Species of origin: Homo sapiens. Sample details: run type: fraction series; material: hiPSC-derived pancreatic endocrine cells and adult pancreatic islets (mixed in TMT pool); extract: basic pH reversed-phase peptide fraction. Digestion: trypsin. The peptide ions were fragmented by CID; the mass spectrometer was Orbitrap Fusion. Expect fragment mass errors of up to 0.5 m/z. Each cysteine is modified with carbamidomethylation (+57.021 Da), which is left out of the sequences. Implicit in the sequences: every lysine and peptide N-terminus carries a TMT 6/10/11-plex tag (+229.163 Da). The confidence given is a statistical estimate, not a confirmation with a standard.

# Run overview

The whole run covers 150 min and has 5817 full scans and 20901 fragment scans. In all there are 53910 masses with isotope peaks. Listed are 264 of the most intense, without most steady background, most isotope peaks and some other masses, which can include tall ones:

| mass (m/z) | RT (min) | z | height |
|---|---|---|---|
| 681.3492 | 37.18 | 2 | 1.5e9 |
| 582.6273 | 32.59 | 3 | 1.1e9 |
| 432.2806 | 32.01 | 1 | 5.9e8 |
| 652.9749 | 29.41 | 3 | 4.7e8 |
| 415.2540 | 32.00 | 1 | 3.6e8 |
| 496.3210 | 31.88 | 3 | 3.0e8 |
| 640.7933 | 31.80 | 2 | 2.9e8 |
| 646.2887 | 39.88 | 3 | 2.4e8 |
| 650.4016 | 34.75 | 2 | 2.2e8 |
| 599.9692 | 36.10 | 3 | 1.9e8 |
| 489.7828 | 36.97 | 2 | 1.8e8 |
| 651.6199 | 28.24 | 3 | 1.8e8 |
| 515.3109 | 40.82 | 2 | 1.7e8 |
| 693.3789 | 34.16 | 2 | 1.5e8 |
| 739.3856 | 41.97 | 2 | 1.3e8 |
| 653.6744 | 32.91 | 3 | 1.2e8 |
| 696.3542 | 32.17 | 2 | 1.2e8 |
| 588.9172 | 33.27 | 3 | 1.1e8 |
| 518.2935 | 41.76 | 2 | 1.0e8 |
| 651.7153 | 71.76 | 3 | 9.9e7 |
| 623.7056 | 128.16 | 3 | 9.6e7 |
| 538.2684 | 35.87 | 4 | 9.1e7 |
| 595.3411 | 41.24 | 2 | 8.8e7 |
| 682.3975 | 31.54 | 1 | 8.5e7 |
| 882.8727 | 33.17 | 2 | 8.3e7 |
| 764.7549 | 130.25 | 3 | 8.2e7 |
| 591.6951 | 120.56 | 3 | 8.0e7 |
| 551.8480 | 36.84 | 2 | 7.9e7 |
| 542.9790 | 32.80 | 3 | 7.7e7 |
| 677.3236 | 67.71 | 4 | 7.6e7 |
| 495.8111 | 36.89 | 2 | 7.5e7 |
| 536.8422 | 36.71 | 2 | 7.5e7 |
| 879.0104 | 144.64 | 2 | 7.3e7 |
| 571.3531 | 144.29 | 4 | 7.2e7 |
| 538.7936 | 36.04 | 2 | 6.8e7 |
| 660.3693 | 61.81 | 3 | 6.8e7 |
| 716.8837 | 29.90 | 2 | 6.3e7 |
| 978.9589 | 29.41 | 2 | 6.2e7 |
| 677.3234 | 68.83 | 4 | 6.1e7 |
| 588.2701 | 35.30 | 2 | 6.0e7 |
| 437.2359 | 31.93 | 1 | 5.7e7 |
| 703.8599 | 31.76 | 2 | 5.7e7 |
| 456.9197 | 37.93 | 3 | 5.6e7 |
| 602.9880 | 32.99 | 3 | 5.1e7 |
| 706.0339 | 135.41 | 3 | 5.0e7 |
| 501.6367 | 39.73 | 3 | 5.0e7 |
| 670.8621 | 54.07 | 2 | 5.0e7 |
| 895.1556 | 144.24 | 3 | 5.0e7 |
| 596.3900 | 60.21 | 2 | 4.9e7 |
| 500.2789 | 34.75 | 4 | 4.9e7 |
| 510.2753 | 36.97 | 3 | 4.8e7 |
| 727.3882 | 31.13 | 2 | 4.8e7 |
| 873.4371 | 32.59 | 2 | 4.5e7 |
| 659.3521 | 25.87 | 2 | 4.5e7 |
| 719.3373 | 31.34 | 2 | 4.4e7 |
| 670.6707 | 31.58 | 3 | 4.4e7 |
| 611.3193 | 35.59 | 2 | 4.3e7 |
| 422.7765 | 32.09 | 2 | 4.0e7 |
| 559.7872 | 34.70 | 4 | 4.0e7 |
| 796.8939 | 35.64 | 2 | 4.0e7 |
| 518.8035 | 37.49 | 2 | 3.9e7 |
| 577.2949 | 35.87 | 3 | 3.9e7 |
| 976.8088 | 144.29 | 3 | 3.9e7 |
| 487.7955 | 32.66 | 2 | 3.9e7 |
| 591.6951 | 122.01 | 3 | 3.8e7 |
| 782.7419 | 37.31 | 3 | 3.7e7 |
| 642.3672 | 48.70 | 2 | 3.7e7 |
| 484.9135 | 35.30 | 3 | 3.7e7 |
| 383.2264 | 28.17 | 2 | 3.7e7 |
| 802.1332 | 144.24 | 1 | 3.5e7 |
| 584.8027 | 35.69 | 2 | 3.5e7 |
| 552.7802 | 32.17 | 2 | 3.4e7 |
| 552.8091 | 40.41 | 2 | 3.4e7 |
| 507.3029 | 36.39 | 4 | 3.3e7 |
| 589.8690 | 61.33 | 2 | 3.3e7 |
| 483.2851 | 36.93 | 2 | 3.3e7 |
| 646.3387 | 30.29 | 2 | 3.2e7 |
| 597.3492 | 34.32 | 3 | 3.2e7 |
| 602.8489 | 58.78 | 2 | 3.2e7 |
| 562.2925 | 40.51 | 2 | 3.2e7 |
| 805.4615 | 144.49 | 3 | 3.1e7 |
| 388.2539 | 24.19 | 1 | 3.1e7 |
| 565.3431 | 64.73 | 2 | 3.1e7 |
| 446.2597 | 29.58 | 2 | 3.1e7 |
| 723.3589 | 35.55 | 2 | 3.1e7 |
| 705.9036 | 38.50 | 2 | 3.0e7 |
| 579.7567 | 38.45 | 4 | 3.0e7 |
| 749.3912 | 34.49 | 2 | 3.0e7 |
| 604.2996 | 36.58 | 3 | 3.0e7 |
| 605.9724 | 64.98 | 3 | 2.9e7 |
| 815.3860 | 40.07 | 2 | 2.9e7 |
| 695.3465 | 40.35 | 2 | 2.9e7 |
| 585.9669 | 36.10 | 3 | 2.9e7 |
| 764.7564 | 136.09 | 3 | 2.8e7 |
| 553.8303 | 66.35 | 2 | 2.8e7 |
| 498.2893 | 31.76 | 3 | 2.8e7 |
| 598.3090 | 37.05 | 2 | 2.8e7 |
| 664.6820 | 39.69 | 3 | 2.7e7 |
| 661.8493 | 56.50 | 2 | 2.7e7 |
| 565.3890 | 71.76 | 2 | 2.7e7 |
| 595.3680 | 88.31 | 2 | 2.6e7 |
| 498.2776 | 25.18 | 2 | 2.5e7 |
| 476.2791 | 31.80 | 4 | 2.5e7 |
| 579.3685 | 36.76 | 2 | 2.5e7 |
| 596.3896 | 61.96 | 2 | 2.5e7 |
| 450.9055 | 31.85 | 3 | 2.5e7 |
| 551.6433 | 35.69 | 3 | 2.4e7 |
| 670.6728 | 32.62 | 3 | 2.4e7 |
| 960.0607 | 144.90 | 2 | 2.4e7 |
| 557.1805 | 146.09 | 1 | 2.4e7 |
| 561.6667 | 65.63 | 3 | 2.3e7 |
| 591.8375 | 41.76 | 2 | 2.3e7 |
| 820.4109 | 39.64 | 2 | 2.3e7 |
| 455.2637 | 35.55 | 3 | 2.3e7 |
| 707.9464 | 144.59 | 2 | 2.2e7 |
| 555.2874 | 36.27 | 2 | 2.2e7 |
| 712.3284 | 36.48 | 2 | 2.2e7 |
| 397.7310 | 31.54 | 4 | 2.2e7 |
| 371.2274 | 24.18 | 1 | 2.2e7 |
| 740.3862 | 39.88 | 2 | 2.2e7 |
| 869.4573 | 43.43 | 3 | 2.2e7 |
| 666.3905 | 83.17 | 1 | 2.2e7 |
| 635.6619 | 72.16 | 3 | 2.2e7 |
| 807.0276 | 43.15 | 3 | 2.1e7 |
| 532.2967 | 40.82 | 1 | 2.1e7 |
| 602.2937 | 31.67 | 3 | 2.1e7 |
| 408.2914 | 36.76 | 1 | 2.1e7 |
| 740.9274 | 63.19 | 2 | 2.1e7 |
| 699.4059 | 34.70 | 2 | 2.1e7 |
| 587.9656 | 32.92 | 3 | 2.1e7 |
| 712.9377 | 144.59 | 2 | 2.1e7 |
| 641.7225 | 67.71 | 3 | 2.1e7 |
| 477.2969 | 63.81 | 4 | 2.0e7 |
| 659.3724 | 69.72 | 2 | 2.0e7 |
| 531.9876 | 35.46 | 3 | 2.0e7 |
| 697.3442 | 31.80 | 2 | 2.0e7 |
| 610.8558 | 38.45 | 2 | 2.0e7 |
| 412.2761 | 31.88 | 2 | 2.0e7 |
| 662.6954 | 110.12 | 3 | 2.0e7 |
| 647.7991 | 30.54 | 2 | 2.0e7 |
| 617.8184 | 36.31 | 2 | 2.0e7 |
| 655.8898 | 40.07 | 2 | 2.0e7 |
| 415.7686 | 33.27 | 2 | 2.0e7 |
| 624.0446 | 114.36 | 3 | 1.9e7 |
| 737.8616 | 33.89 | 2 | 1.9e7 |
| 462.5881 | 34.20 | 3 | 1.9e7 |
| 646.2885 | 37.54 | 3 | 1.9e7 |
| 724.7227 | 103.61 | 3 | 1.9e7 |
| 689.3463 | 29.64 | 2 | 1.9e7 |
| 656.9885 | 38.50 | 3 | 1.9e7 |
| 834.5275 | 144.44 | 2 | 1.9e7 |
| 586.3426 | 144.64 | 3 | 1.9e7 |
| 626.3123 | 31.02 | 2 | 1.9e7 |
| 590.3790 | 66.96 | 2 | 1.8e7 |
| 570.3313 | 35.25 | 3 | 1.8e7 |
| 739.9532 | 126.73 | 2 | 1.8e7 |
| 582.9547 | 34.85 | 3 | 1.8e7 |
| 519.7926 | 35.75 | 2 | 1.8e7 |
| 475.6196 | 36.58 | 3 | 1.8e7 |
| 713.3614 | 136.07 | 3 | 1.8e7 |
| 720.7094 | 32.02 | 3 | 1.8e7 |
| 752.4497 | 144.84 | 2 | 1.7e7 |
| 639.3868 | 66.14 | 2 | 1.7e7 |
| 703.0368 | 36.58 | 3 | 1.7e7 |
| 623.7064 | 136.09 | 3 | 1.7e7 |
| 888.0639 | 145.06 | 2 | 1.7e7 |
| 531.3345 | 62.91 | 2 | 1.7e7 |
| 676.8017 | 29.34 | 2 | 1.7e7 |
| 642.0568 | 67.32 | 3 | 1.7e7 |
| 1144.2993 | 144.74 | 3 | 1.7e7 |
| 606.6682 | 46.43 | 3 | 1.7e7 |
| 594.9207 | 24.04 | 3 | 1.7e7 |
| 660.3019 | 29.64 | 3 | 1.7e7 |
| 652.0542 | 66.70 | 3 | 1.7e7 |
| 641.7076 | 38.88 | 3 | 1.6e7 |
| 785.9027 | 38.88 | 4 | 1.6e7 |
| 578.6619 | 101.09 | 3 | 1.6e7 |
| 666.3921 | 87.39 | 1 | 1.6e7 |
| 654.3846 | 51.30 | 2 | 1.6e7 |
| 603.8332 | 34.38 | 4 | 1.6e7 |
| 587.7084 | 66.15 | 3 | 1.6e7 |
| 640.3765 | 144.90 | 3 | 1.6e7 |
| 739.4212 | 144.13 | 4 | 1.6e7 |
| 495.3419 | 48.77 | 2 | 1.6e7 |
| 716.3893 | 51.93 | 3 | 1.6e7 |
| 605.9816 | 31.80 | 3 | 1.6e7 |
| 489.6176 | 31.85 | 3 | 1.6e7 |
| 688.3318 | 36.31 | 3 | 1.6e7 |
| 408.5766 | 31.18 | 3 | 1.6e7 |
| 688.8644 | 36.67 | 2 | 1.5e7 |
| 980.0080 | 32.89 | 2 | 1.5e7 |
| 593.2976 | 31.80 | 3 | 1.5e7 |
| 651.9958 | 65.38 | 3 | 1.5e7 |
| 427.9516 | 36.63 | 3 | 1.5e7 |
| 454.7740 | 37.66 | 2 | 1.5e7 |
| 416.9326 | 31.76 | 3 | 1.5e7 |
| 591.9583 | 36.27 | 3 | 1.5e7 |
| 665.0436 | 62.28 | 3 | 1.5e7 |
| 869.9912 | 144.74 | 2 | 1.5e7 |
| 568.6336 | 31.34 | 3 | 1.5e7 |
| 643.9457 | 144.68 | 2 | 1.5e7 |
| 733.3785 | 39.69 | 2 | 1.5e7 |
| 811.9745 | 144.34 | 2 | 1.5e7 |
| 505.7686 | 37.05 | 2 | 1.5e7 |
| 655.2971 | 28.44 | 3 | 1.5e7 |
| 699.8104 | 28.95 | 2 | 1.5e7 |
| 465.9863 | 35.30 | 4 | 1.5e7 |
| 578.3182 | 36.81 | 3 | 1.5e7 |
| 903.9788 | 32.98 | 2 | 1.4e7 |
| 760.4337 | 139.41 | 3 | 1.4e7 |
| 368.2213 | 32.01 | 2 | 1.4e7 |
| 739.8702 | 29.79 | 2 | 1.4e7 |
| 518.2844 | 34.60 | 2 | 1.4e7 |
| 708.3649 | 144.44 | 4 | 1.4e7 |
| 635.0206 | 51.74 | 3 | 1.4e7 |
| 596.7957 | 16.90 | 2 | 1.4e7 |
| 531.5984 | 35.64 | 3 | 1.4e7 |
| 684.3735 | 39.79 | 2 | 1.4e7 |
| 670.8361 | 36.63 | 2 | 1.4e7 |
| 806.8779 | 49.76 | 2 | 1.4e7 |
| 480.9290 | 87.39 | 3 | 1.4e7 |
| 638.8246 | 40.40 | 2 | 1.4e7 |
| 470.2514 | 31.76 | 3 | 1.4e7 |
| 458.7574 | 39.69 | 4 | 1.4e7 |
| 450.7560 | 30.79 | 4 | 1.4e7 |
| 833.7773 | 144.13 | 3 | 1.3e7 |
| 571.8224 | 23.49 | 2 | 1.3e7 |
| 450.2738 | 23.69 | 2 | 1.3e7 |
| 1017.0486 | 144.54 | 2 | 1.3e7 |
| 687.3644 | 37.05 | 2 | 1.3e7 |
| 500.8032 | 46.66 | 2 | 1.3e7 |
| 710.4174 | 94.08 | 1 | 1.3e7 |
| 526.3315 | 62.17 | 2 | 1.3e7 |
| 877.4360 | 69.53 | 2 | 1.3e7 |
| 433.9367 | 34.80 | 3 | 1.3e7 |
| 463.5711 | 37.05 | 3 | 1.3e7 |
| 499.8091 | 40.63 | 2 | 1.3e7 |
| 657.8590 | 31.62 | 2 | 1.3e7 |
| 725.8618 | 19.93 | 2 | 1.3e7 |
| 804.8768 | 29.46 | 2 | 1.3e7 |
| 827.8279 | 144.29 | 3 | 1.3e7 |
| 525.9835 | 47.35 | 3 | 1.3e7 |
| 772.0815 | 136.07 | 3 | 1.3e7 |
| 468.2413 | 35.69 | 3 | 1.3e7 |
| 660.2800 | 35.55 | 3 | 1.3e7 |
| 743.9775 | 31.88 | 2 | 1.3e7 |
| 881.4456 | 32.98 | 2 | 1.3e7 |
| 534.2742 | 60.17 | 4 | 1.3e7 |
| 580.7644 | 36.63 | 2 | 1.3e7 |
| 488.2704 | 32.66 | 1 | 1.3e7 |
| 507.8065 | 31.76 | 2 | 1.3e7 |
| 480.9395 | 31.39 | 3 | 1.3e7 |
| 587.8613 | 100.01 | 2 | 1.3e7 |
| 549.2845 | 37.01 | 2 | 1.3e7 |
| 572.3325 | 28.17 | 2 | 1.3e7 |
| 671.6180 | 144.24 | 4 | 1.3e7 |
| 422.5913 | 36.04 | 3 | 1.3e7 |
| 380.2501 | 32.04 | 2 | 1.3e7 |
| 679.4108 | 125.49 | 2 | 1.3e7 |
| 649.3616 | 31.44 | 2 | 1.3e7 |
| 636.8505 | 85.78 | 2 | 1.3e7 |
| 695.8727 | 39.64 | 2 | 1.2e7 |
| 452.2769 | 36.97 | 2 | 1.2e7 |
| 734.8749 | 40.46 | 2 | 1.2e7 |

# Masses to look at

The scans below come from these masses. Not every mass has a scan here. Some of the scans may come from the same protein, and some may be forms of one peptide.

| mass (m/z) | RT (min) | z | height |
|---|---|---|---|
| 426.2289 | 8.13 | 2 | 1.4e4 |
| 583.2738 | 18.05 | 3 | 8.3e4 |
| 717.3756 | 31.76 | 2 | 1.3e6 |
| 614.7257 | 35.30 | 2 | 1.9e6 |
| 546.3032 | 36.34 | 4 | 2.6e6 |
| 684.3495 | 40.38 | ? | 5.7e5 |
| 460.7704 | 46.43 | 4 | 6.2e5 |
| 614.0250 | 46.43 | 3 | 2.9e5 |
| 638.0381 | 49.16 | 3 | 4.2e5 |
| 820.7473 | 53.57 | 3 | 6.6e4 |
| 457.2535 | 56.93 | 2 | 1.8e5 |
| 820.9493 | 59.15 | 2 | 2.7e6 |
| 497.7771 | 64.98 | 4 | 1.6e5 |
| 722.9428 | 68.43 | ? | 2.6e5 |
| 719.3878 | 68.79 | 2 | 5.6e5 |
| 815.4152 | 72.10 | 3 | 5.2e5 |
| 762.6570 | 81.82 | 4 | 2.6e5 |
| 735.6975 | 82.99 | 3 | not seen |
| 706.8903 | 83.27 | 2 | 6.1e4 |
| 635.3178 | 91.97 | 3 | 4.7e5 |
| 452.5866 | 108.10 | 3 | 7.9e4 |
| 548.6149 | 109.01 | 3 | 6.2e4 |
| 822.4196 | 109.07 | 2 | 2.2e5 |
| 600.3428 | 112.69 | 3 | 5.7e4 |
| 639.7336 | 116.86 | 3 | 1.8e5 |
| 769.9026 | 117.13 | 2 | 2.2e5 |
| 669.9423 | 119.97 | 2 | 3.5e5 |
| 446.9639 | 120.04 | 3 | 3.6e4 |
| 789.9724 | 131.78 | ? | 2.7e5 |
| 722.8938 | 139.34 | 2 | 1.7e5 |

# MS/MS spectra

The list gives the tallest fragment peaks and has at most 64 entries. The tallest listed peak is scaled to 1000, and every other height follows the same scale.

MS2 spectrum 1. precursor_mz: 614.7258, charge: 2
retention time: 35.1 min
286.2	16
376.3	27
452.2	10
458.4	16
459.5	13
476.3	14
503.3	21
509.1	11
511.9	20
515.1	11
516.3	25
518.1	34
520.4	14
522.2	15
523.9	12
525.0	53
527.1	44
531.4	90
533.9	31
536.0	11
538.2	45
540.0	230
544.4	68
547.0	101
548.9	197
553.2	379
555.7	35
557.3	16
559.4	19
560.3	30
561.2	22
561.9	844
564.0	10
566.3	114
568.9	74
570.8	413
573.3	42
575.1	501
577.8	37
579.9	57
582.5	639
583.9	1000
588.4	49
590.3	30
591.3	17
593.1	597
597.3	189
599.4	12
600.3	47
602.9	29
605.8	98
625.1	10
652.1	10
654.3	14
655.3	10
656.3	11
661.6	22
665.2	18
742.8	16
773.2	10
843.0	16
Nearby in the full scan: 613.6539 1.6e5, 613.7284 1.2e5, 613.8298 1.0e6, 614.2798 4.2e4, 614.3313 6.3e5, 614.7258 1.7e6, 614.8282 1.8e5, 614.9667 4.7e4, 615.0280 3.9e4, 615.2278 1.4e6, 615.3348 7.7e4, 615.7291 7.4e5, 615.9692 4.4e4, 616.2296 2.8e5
Annotation: none
Likeliest peptide: unknown

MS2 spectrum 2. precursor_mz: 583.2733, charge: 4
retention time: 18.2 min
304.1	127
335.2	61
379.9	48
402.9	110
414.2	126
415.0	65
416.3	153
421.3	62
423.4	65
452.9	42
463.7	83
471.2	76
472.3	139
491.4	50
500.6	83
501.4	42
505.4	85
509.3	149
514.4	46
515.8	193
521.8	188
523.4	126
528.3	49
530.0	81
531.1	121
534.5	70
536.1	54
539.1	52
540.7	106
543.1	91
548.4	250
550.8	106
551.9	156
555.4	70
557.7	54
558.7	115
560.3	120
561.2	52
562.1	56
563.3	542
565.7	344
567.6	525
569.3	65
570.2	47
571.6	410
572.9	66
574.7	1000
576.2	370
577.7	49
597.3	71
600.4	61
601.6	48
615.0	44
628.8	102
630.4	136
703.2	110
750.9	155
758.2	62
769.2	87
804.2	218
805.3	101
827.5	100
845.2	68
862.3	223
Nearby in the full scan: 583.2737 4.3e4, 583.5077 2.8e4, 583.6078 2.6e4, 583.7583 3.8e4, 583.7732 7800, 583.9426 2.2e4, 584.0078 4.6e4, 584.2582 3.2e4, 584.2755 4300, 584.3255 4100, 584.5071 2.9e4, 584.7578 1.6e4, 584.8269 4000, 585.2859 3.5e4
Annotation: none
Likeliest peptide: none found

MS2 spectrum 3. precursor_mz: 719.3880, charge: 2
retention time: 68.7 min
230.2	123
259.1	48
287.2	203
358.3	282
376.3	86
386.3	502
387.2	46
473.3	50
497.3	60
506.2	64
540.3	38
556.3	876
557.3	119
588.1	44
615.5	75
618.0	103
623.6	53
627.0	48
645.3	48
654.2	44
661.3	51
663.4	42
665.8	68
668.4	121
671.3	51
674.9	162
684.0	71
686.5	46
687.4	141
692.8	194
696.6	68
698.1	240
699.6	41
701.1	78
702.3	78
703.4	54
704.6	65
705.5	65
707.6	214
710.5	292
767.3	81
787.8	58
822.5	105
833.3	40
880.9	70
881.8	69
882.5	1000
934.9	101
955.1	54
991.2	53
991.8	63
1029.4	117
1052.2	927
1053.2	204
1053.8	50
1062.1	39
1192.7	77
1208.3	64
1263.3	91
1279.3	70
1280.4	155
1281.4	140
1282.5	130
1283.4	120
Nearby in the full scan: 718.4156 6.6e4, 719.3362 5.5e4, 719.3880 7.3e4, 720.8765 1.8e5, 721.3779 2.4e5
Annotation: a1 (259.1) | b1 (287.2) | a2 (358.3) | b2 (386.3) | b2 13C (387.2) | b4 (540.3) | y4 (556.3) | y4 13C (557.3) | b5 (668.4) | y5 (671.3) | precursor-H2O²⁺ (710.5) | b6 (767.3) | b7 (882.5) | b8 (1029.4) | b9 (1192.7)
Likeliest peptide: GVPGQVDFYAR
Confidence: 99%
Source protein: [Pyruvate dehydrogenase (acetyl-transferring)] kinase isozyme 1, mitochondrial (PDK1, Q15118)

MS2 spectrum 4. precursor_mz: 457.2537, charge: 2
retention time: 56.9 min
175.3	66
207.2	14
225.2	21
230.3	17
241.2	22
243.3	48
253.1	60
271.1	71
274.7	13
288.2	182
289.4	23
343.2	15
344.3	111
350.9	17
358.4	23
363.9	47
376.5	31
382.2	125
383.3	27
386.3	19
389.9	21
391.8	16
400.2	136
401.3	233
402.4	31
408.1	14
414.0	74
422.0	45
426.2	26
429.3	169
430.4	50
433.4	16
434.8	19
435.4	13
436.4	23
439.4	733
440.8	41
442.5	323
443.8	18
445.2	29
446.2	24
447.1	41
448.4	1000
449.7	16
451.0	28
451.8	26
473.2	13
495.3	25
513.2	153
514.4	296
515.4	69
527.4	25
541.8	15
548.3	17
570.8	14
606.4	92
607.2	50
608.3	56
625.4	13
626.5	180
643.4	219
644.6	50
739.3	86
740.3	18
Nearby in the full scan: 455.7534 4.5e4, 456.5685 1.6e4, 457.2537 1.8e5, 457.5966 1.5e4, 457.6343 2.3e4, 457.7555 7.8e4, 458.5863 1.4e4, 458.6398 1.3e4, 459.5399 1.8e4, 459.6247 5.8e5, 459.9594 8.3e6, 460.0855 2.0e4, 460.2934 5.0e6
Annotation: none
Likeliest peptide: unknown

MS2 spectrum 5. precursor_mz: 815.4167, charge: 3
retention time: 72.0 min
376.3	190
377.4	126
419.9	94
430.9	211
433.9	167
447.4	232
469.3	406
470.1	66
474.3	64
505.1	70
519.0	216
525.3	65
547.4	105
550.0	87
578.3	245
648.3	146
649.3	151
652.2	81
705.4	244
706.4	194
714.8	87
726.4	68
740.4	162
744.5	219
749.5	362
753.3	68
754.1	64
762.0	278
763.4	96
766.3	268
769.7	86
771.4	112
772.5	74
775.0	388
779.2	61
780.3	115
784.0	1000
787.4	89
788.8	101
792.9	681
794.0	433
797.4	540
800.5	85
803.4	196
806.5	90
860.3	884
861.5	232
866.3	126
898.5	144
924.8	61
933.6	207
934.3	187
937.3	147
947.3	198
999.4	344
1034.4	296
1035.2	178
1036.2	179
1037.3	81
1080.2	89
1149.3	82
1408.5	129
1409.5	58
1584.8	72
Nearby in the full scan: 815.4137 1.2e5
Annotation: y1 (376.3) | y6²⁺ (430.9) | b6²⁺ (433.9) | y2 (447.4) | b7²⁺ (469.3) | y7²⁺ (474.3) | b8²⁺ (519.0) | b3 (525.3) | b9²⁺ (547.4) | y3 (578.3) | b11²⁺ (648.3) | y4 (649.3) | b13-H2O²⁺ (740.4) | b13²⁺ (749.5) | b5 (753.3) | y5 (763.4) | b14-H2O²⁺ (784.0) | b14²⁺ (792.9) | y6 (860.3) | b6 (866.3) | b16²⁺ (898.5) | b17-H2O²⁺ (924.8) | b17²⁺ (934.3) | b7 (937.3) | y7 (947.3) | b18²⁺ (999.4) | y8 (1034.4) | y12 (1408.5) | y12 13C (1409.5) | b14 (1584.8)
Likeliest peptide: AHSPMIAVGSDDSSPNAMAK
Confidence: 99%
Source protein: Nucleoporin SEH1 (SEH1L, Q96EE3)

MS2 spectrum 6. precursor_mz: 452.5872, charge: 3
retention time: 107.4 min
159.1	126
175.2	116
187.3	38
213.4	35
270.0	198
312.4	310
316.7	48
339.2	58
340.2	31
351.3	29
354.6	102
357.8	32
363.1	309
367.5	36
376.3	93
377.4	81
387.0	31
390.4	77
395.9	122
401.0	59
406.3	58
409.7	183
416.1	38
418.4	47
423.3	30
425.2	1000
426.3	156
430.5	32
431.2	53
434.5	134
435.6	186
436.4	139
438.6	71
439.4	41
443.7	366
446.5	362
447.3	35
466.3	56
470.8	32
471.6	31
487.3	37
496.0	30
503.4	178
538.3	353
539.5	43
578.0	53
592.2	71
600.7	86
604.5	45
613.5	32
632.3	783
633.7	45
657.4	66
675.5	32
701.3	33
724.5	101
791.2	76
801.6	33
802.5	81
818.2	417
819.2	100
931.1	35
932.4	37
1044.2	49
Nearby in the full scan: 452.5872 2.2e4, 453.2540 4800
Annotation: imm W (159.1) | y1 (175.2) | y4²⁺ (270.0) | y2 (312.4) | y5²⁺ (363.1) | b4²⁺ (409.7) | y3 (425.2) | y3 13C (426.3) | precursor-H2O³⁺ (446.5) | b5²⁺ (466.3) | b2 (503.4) | y4 (538.3) | y4 13C (539.5) | a3 (604.5) | b3 (632.3) | y5 (724.5) | b4 (818.2) | b4 13C (819.2)
Likeliest peptide: CLEWLIHR
Confidence: 99%
Source protein: HEAT repeat-containing protein 1 (HEATR1, Q9H583)

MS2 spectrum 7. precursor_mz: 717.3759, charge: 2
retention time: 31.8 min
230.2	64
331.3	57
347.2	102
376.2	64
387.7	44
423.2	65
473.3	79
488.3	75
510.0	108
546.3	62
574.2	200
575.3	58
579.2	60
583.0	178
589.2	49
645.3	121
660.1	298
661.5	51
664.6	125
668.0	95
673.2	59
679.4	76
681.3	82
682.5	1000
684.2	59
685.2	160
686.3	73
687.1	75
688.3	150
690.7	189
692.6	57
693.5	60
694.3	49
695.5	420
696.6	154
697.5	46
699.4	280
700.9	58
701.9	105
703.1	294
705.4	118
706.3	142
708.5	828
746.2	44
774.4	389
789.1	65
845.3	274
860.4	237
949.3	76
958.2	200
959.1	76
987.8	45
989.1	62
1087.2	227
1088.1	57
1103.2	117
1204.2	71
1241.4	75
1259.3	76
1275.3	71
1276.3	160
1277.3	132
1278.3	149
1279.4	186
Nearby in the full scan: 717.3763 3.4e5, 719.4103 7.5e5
Annotation: y3 (347.2) | a3 (546.3) | b3 (574.2) | b3 13C (575.3) | y5 (589.2) | b4 (645.3) | y6 (660.1) | precursor-H2O²⁺ (708.5) | a5 (746.2) | b5 (774.4) | b6 (845.3) | y8 (860.4) | b10-H2O (1241.4)
Likeliest peptide: TNEAQ[Deamidated]AIETAR
Confidence: 99%
Source protein: Ubiquitin-conjugating enzyme E2 N (UBE2N, P61088) (or a close relative)

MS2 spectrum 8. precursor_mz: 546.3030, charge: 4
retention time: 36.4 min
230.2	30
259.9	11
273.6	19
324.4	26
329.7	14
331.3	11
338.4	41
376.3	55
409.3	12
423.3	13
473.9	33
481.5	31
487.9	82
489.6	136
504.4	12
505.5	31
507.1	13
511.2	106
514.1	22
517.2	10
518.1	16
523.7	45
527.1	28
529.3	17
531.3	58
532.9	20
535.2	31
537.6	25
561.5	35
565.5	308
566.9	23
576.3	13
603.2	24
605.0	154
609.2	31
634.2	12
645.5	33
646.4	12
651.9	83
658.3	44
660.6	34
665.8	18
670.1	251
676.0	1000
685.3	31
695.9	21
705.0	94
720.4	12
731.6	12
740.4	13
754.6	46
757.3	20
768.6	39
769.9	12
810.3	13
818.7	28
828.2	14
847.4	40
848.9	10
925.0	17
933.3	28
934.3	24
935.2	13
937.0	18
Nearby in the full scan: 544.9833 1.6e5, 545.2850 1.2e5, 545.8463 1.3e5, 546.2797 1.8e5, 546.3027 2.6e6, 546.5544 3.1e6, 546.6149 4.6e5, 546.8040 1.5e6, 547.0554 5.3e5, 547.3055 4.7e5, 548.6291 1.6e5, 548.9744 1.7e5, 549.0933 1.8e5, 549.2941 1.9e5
Annotation: b3²⁺ (338.4) | y1 (376.3) | y4²⁺ (481.5) | b6²⁺ (487.9) | y2 (489.6) | b7²⁺ (531.3) | y5²⁺ (561.5) | b10³⁺ (565.5) | y6²⁺ (605.0) | b3-NH3 (658.3) | y8²⁺ (705.0) | y9²⁺ (754.6) | b10²⁺ (847.4)
Likeliest peptide: CREVAESCKDIK
Confidence: 99%
Source protein: Isocitrate dehydrogenase [NAD] subunit alpha, mitochondrial (IDH3A, P50213)

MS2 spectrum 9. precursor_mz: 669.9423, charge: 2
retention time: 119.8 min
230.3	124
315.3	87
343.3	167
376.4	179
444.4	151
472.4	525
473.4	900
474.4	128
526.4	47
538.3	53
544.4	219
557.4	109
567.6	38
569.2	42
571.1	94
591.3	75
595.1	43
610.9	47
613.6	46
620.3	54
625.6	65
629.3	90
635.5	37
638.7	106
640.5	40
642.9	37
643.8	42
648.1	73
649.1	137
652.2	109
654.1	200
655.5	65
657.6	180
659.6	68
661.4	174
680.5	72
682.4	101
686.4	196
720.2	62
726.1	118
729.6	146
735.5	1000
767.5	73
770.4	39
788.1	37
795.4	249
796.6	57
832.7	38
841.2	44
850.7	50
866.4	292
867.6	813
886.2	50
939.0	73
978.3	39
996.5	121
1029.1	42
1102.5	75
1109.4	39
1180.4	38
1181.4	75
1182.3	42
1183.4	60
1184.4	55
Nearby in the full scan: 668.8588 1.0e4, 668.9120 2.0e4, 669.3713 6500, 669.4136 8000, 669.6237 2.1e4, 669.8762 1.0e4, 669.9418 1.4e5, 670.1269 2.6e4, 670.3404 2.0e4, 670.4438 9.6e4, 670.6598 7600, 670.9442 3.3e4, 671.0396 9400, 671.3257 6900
Annotation: a1 (315.3) | b1 (343.3) | y1 (376.4) | a2 (444.4) | b2 (472.4) | y2 (473.4) | y2 13C (474.4) | y3-H2O (526.4) | y3 (544.4) | b3 (569.2) | y4-NH3 (640.5) | y4 (657.6) | b4 (682.4) | a5 (767.5) | b5 (795.4) | b5 13C (796.6) | y6-NH3 (850.7) | b6 (866.4) | y6 (867.6) | y7 (996.5)
Likeliest peptide: LEPLLAPK
Confidence: 99%
Source protein: Membrane-associated phosphatidylinositol transfer protein 1 (PITPNM1, O00562)

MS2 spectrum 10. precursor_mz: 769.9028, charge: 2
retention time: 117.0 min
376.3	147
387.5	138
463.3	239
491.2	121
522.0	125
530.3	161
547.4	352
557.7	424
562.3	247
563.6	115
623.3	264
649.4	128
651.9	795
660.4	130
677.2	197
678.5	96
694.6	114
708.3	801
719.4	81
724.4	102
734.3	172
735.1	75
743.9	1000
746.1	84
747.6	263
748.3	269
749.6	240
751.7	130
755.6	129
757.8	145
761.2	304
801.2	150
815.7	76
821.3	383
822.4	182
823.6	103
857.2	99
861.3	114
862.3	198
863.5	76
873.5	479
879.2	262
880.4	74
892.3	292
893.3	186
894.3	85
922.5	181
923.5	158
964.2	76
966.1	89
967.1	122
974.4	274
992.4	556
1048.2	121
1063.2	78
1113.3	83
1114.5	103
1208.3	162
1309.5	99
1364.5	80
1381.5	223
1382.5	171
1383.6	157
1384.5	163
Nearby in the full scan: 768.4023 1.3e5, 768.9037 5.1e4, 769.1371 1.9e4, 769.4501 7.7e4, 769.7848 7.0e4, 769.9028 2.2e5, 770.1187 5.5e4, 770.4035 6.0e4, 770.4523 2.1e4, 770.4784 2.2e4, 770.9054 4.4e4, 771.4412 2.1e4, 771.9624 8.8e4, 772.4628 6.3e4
Annotation: a2 (463.3) | b2 (491.2) | y4 (547.4) | a3 (649.4) | y5 (660.4) | b3 (677.2) | b5-H2O (861.3) | y7 (862.3) | y7 13C (863.5) | b5 (879.2) | a6 (964.2) | b6-H2O (974.4) | b6 (992.4) | y8 (1048.2) | y9 (1208.3) | b9 (1364.5)
Likeliest peptide: TCWTTLPQFR
Confidence: 99%
Source protein: Protein Wnt-7a (WNT7A, O00755)

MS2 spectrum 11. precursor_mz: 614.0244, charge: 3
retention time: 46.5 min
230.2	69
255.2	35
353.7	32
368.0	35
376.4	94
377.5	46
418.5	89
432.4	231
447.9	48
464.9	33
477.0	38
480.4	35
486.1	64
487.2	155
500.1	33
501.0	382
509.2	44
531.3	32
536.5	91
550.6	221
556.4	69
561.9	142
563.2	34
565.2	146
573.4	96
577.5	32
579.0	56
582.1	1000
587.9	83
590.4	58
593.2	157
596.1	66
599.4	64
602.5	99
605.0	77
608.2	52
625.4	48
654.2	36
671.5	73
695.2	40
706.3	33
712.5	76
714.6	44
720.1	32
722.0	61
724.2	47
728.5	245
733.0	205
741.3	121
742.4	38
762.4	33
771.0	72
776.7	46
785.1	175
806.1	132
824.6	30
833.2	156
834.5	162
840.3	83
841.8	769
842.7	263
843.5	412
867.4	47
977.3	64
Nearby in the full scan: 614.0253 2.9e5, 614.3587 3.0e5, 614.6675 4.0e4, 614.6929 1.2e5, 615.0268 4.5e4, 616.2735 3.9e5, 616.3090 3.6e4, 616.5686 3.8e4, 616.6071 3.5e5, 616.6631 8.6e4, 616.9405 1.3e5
Annotation: b3²⁺ (432.4) | b4²⁺ (501.0) | b5²⁺ (550.6) | b7²⁺ (671.5) | b8²⁺ (728.5) | y6 (741.3) | y6 13C (742.4) | b9²⁺ (785.1) | y7 (840.3)
Likeliest peptide: FKEHVQNNLPR
Confidence: 99%
Source protein: Pre-mRNA-processing factor 39 (PRPF39, Q86UA1)

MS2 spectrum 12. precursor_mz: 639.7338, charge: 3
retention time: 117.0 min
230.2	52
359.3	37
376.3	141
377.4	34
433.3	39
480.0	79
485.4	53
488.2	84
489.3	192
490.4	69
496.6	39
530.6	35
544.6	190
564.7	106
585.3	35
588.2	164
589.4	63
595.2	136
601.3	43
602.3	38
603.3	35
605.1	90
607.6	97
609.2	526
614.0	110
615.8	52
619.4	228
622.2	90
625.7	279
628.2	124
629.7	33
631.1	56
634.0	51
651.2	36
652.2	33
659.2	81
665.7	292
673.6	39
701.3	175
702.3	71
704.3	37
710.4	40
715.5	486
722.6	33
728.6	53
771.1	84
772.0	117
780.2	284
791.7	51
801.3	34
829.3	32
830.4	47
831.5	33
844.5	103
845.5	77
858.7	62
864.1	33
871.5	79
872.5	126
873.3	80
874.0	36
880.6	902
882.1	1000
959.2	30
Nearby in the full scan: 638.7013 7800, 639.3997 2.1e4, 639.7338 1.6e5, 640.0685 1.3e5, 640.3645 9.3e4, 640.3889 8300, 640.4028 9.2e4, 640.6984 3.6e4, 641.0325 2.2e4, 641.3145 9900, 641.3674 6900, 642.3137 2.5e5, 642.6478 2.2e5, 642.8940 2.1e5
Annotation: y1 (376.3) | y1 13C (377.4) | b2 (488.2) | y2 (489.3) | y2 13C (490.4) | b5²⁺ (544.6) | y3 (588.2) | b3 (601.3) | b6²⁺ (609.2) | y7²⁺ (659.2) | b7²⁺ (665.7) | y4 (701.3) | y4 13C (702.3) | y8²⁺ (715.5) | y9²⁺ (780.2)
Likeliest peptide: EELKEELVLK
Confidence: 99%
Source protein: Transport and Golgi organization protein 1 homolog (MIA3, Q5JRA6)

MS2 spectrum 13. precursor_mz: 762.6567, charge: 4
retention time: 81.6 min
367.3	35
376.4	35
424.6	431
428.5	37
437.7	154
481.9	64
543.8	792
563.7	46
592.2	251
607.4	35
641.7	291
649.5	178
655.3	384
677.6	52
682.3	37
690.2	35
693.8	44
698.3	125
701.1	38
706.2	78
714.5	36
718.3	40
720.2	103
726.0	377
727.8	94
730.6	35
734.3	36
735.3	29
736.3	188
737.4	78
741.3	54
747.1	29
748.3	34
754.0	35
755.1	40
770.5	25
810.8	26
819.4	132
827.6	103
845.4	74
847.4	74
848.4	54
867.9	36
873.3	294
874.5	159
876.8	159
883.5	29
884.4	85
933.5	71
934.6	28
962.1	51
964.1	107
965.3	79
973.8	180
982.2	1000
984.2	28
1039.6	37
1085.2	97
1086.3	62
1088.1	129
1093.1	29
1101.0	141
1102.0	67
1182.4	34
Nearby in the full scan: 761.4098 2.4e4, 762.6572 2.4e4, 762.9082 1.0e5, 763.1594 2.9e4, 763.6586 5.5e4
Annotation: y3²⁺ (424.6) | b5²⁺ (437.7) | b7²⁺ (543.8) | b8²⁺ or y6²⁺ (592.2) | b3 (607.4) | y13³⁺ (655.3) | b4-H2O (718.3) | y15³⁺ (726.0) | b4 (736.3) | b4 13C (737.4) | b11²⁺ (770.5) | y10²⁺ (819.4) | b12²⁺ (827.6) | y3 (847.4) | b5 (873.3) | y11²⁺ (876.8) | b13²⁺ (884.4) | y13²⁺ (982.2) | y14²⁺ (1039.6) | b7 (1085.2) | b7 13C (1086.3) | y15²⁺ (1088.1) | b17²⁺ (1101.0)
Likeliest peptide: YLTEHPDPNNENIVGYN[Deamidated]NKK
Confidence: 85%
Not ruled out: YLTEHPDPNNENIVGYNN[Deamidated]KK (prob. 10%)
Too few site-determining ions to place the modification firmly.
Source protein: Pre-mRNA-processing-splicing factor 8 (PRPF8, Q6P2Q9)

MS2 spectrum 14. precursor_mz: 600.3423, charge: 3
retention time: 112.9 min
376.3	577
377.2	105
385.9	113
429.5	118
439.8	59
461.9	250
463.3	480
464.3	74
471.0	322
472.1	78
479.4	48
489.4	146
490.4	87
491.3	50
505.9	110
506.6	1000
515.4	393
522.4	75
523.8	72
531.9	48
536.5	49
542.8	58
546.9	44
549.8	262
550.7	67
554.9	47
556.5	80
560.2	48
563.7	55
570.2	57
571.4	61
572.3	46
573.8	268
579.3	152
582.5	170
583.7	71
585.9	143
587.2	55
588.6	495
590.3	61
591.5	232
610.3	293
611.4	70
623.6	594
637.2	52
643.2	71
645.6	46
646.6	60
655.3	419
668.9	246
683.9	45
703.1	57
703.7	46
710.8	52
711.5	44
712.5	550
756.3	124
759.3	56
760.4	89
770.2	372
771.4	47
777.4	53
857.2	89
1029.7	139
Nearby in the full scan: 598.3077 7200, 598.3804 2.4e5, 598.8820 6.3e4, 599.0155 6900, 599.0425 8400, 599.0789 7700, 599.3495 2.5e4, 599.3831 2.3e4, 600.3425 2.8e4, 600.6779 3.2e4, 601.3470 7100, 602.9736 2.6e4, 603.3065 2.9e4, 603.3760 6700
Annotation: y1 (376.3) | y1 13C (377.2) | y4²⁺ (385.9) | b6²⁺ (429.5) | y2 (463.3) | y2 13C (464.3) | b7-H2O²⁺ (471.0) | b8-H2O²⁺ (506.6) | b8²⁺ (515.4) | y7²⁺ (522.4) | y8²⁺ (579.3) | y3 (610.3) | y3 13C (611.4) | b4 (643.2) | b10²⁺ (668.9) | b11²⁺ (712.5) | b5 (756.3) | y4 (770.2) | y4 13C (771.4) | b8 (1029.7)
Likeliest peptide: TVNVITTACFSK
Confidence: 99%
Source protein: Protein SDA1 homolog (SDAD1, Q9NVU7)

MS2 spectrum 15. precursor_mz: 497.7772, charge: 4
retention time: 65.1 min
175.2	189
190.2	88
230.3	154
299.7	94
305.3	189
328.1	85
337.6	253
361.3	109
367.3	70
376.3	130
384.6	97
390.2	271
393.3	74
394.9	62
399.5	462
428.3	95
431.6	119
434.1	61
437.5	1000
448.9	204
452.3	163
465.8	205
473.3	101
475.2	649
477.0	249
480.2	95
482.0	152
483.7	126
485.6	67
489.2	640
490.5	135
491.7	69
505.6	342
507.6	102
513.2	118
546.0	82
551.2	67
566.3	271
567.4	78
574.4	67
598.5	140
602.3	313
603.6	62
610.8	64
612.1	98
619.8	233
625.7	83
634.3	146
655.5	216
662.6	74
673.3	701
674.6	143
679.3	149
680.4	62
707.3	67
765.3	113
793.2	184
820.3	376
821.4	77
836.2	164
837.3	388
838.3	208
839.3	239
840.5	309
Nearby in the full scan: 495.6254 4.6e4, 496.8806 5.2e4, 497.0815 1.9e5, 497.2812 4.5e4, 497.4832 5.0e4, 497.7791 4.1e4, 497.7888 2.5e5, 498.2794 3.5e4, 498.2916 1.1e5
Annotation: y1 (175.2) | b1 (367.3) | b6³⁺ (399.5) | b7³⁺ (437.5) | b4²⁺ (448.9) | y3 (452.3) | b8³⁺ (475.2) | b5²⁺ (505.6) | y4 (566.3) | y4 13C (567.4) | b6²⁺ (598.5) | b7²⁺ (655.5) | y5 (679.3) | y5 13C (680.4)
Likeliest peptide: HDGKLWNLNNYR
Confidence: 99%
Source protein: Pre-mRNA-processing-splicing factor 8 (PRPF8, Q6P2Q9)

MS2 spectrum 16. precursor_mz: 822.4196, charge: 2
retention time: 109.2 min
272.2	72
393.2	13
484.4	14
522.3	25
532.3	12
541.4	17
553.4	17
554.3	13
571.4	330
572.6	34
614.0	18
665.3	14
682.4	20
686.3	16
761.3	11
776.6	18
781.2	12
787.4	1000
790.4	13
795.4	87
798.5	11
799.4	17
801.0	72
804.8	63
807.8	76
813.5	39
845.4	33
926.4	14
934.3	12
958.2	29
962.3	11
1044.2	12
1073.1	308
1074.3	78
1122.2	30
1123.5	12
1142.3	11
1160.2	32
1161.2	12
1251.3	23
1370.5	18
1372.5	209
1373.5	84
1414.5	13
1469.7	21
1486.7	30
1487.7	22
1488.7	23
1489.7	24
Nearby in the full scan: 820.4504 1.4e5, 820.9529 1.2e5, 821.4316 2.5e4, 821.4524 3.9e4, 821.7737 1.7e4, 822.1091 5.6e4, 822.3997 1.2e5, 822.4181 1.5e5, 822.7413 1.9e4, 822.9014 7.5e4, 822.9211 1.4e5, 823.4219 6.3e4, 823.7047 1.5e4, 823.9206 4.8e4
Annotation: b2 (522.3) | y5 (571.4) | y5 13C (572.6) | b3 (682.4) | precursor-H2O²⁺ (813.5) | b4 (845.4) | b5 (958.2) | b6 (1073.1) | b6 13C (1074.3) | b7 (1160.2) | b7 13C (1161.2) | y10 (1251.3) | b9 (1370.5) | b10 (1469.7)
Likeliest peptide: YECYLDSPLVR
Confidence: 99%
Source protein: Phosphatidylinositol 4-phosphate 3-kinase C2 domain-containing subunit beta (PIK3C2B, O00750)

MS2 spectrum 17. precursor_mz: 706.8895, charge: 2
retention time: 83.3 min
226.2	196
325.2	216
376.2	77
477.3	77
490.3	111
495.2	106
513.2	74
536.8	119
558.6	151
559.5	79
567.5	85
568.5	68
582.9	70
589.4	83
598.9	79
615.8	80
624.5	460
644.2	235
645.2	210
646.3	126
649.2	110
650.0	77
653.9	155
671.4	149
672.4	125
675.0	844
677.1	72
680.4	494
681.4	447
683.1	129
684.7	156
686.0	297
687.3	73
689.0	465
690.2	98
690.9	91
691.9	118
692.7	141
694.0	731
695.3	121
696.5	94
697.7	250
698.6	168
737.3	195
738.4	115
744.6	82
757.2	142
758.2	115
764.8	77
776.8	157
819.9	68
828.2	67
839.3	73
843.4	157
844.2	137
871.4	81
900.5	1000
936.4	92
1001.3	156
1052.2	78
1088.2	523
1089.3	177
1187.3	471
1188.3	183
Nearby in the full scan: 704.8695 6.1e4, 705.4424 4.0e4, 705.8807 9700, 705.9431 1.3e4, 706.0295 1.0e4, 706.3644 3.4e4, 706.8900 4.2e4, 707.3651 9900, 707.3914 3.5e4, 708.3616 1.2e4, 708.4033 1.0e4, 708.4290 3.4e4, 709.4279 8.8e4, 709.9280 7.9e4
Annotation: none
Likeliest peptide: unassigned

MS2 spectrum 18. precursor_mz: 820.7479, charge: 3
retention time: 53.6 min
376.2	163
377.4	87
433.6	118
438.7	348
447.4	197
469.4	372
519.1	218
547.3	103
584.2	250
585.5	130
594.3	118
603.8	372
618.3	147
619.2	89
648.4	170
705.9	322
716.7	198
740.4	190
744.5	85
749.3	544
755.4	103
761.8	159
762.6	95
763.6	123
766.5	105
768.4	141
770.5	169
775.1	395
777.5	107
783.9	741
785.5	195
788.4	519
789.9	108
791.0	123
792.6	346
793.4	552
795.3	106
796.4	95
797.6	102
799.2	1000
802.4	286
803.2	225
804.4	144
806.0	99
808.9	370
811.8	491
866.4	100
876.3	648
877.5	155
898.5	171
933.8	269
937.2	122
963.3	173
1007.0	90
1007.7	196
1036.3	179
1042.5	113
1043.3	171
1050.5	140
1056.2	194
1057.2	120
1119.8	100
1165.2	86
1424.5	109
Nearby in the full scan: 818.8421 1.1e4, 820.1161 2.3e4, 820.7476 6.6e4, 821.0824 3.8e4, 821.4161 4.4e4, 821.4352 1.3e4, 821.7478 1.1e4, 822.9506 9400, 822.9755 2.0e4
Against scan 5, this peptide measures about 15.99 Da heavier. The peaks in common include scan 5's b6, b7²⁺, b8²⁺, b9²⁺, b13²⁺, b16²⁺, y1 and y2. Moved by the same mass, divided by the ion's charge: that scan's b18²⁺ to 1007.7, y3 to 594.3, y6 to 876.3, y6²⁺ to 438.7, y8 to 1050.5.
Annotation: y1 (376.2) | y6²⁺ (438.7) | y2 (447.4) | b7²⁺ (469.4) | b8²⁺ (519.1) | b9²⁺ (547.3) | y3 (594.3) | b11²⁺ or y4-NH3 (648.4) | b12²⁺ (705.9) | b13-H2O²⁺ (740.4) | b13²⁺ (749.3) | b14-H2O²⁺ (783.9) | b6 (866.4) | y6 (876.3) | y6 13C (877.5) | b16²⁺ (898.5) | b18²⁺ (1007.7) | b19²⁺ (1043.3) | y8 (1050.5) | y12 (1424.5)
Likeliest peptide: AHSPMIAVGSDDSSPNAM[Oxidation]AK
Confidence: 99%
Source protein: Nucleoporin SEH1 (SEH1L, Q96EE3)

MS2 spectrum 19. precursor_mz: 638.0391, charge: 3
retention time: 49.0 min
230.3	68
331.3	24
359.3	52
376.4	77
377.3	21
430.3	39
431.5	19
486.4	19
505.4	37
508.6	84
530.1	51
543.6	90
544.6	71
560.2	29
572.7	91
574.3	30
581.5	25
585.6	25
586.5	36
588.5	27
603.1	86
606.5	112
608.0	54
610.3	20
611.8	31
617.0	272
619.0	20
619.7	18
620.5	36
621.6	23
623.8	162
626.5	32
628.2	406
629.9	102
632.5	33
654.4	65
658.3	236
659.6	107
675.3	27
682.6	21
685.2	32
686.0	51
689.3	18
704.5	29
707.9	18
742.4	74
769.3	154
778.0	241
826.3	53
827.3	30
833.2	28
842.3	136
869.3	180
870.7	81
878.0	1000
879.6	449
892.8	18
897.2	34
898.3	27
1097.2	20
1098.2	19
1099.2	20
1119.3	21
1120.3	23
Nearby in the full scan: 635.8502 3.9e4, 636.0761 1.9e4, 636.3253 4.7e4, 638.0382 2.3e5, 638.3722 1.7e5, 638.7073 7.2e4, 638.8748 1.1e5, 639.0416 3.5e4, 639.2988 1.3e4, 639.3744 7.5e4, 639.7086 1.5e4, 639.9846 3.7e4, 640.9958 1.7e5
Annotation: a1 (331.3) | y1 (376.4) | y1 13C (377.3) | b2 (430.3) | y2 (505.4) | b5²⁺ (508.6) | b6²⁺ or b3 (543.6) | b7²⁺ (572.7) | y3 (606.5) | y7²⁺ (628.2) | b4 (658.3) | b9²⁺ (704.5) | y4 or b10²⁺ (769.3)
Likeliest peptide: EAIDKAGYTEK
Confidence: 99%
Source protein: Gamma-enolase (ENO2, P09104)

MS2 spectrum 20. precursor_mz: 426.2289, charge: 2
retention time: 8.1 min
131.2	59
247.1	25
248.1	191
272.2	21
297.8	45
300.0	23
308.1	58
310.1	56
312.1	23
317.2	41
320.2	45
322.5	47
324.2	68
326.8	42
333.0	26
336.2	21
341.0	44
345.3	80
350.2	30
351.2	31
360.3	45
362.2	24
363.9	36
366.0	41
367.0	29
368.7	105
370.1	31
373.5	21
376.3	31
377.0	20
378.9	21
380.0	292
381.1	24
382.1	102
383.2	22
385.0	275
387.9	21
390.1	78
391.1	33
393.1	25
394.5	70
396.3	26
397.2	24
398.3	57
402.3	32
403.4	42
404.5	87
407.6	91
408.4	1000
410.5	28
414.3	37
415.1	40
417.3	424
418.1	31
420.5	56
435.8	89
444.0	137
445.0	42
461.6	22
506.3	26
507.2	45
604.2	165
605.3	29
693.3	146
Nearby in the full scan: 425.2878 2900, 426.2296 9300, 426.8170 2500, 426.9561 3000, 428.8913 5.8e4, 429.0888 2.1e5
Annotation: none
Likeliest peptide: no confident match

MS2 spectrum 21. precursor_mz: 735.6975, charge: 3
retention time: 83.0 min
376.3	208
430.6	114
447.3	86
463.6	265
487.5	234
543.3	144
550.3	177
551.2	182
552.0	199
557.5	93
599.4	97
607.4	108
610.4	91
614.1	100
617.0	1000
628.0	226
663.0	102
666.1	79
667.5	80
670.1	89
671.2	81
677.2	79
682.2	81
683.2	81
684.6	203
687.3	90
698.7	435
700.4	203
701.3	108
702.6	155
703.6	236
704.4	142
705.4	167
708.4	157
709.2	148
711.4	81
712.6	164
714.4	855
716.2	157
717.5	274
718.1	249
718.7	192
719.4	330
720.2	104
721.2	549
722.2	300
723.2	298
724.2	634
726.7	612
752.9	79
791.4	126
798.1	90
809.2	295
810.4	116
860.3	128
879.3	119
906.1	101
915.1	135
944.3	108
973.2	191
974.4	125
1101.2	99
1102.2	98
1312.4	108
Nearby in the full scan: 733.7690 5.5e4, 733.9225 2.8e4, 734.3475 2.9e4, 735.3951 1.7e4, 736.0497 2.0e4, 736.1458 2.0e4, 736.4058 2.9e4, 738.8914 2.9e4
Annotation: y1 (376.3) | y3 (550.3) | b8²⁺ (551.2) | y4 or y9-H2O²⁺ (607.4) | b9²⁺ (617.0) | b10²⁺ (698.7) | y6 (809.2) | y6 13C (810.4) | b6 (860.3) | b15²⁺ or y15-H2O²⁺ (915.1)
Likeliest peptide: QGAENMIQMYSN[Deamidated]GSSK isolated at M+1
Confidence: 90%
Source protein: Serine/threonine-protein kinase N2 (PKN2, Q16513)

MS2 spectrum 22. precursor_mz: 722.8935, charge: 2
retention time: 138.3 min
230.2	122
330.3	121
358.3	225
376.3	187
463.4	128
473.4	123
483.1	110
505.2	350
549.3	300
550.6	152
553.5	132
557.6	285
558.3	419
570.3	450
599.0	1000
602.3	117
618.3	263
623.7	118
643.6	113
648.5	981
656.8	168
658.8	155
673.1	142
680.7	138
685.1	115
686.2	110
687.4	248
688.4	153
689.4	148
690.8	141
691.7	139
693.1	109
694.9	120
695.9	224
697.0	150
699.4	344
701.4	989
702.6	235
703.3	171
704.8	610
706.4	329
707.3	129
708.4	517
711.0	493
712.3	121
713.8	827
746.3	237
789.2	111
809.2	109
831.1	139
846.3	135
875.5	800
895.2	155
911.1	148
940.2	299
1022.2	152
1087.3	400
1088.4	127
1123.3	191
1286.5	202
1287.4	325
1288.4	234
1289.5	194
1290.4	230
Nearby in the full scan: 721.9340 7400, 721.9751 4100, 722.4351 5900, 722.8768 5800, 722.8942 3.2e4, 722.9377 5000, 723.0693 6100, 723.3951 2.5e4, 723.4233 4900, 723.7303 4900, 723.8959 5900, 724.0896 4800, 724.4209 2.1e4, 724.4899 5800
Annotation: a1 (330.3) | b1 (358.3) | b2 (505.2) | y4 (570.3) | b3 (618.3) | y5 (699.4) | precursor-H2O²⁺ (713.8) | b4 (746.3) | b5 (875.5) | y7 (940.2) | y8 (1087.3) | y8 13C (1088.4)
Likeliest peptide: QFIQEFTFR
Confidence: 99%
Source protein: Trafficking protein particle complex subunit 8 (TRAPPC8, Q9Y2L5)

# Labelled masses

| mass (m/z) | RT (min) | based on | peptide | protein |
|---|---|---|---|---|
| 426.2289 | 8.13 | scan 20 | unlabelled | - |
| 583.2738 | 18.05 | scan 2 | unlabelled | - |
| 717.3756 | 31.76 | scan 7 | TNEAQ[Deamidated]AIETAR | UBE2N (or a close relative) |
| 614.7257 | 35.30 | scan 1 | unlabelled | - |
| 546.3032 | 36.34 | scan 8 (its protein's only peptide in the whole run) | CREVAESCKDIK | IDH3A (rests on one peptide) |
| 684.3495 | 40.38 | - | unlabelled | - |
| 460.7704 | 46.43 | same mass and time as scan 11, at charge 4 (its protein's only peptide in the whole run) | FKEHVQNNLPR | PRPF39 (rests on one peptide) |
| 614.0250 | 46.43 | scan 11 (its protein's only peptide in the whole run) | FKEHVQNNLPR | PRPF39 (rests on one peptide) |
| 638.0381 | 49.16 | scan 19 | EAIDKAGYTEK | ENO2 |
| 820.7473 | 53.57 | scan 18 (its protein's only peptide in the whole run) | AHSPMIAVGSDDSSPNAM[Oxidation]AK | SEH1L (rests on one peptide) |
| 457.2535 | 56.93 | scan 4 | unlabelled | - |
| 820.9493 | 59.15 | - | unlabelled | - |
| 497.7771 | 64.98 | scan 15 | HDGKLWNLNNYR | PRPF8 |
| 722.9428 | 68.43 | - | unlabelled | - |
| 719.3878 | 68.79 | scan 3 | GVPGQVDFYAR | PDK1 |
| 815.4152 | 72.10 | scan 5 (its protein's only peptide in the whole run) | AHSPMIAVGSDDSSPNAMAK | SEH1L (rests on one peptide) |
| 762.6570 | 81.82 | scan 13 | YLTEHPDPNNENIVGYN[Deamidated]NKK (site uncertain) | PRPF8 |
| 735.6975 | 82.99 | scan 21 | QGAENMIQMYSN[Deamidated]GSSK isolated at M+1 | PKN2 |
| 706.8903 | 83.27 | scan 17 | unlabelled | - |
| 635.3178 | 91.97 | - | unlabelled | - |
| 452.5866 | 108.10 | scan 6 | CLEWLIHR | HEATR1 |
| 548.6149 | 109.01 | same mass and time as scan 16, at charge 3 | YECYLDSPLVR | PIK3C2B |
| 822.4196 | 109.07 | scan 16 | YECYLDSPLVR | PIK3C2B |
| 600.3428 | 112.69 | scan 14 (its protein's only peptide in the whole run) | TVNVITTACFSK | SDAD1 (rests on one peptide) |
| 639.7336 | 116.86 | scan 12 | EELKEELVLK | MIA3 |
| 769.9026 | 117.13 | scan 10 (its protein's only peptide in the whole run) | TCWTTLPQFR | WNT7A (rests on one peptide) |
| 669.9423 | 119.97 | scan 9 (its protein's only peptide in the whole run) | LEPLLAPK | PITPNM1 (rests on one peptide) |
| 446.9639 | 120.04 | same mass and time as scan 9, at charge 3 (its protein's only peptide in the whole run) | LEPLLAPK | PITPNM1 (rests on one peptide) |
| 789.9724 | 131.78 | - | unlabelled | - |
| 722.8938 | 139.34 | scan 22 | QFIQEFTFR | TRAPPC8 |

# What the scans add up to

- Scans 13 and 15: 2 peptides of Pre-mRNA-processing-splicing factor 8 (PRPF8, Q6P2Q9). These scans cover residues 1113-1132 and 1460-1471 of its 2335 residues.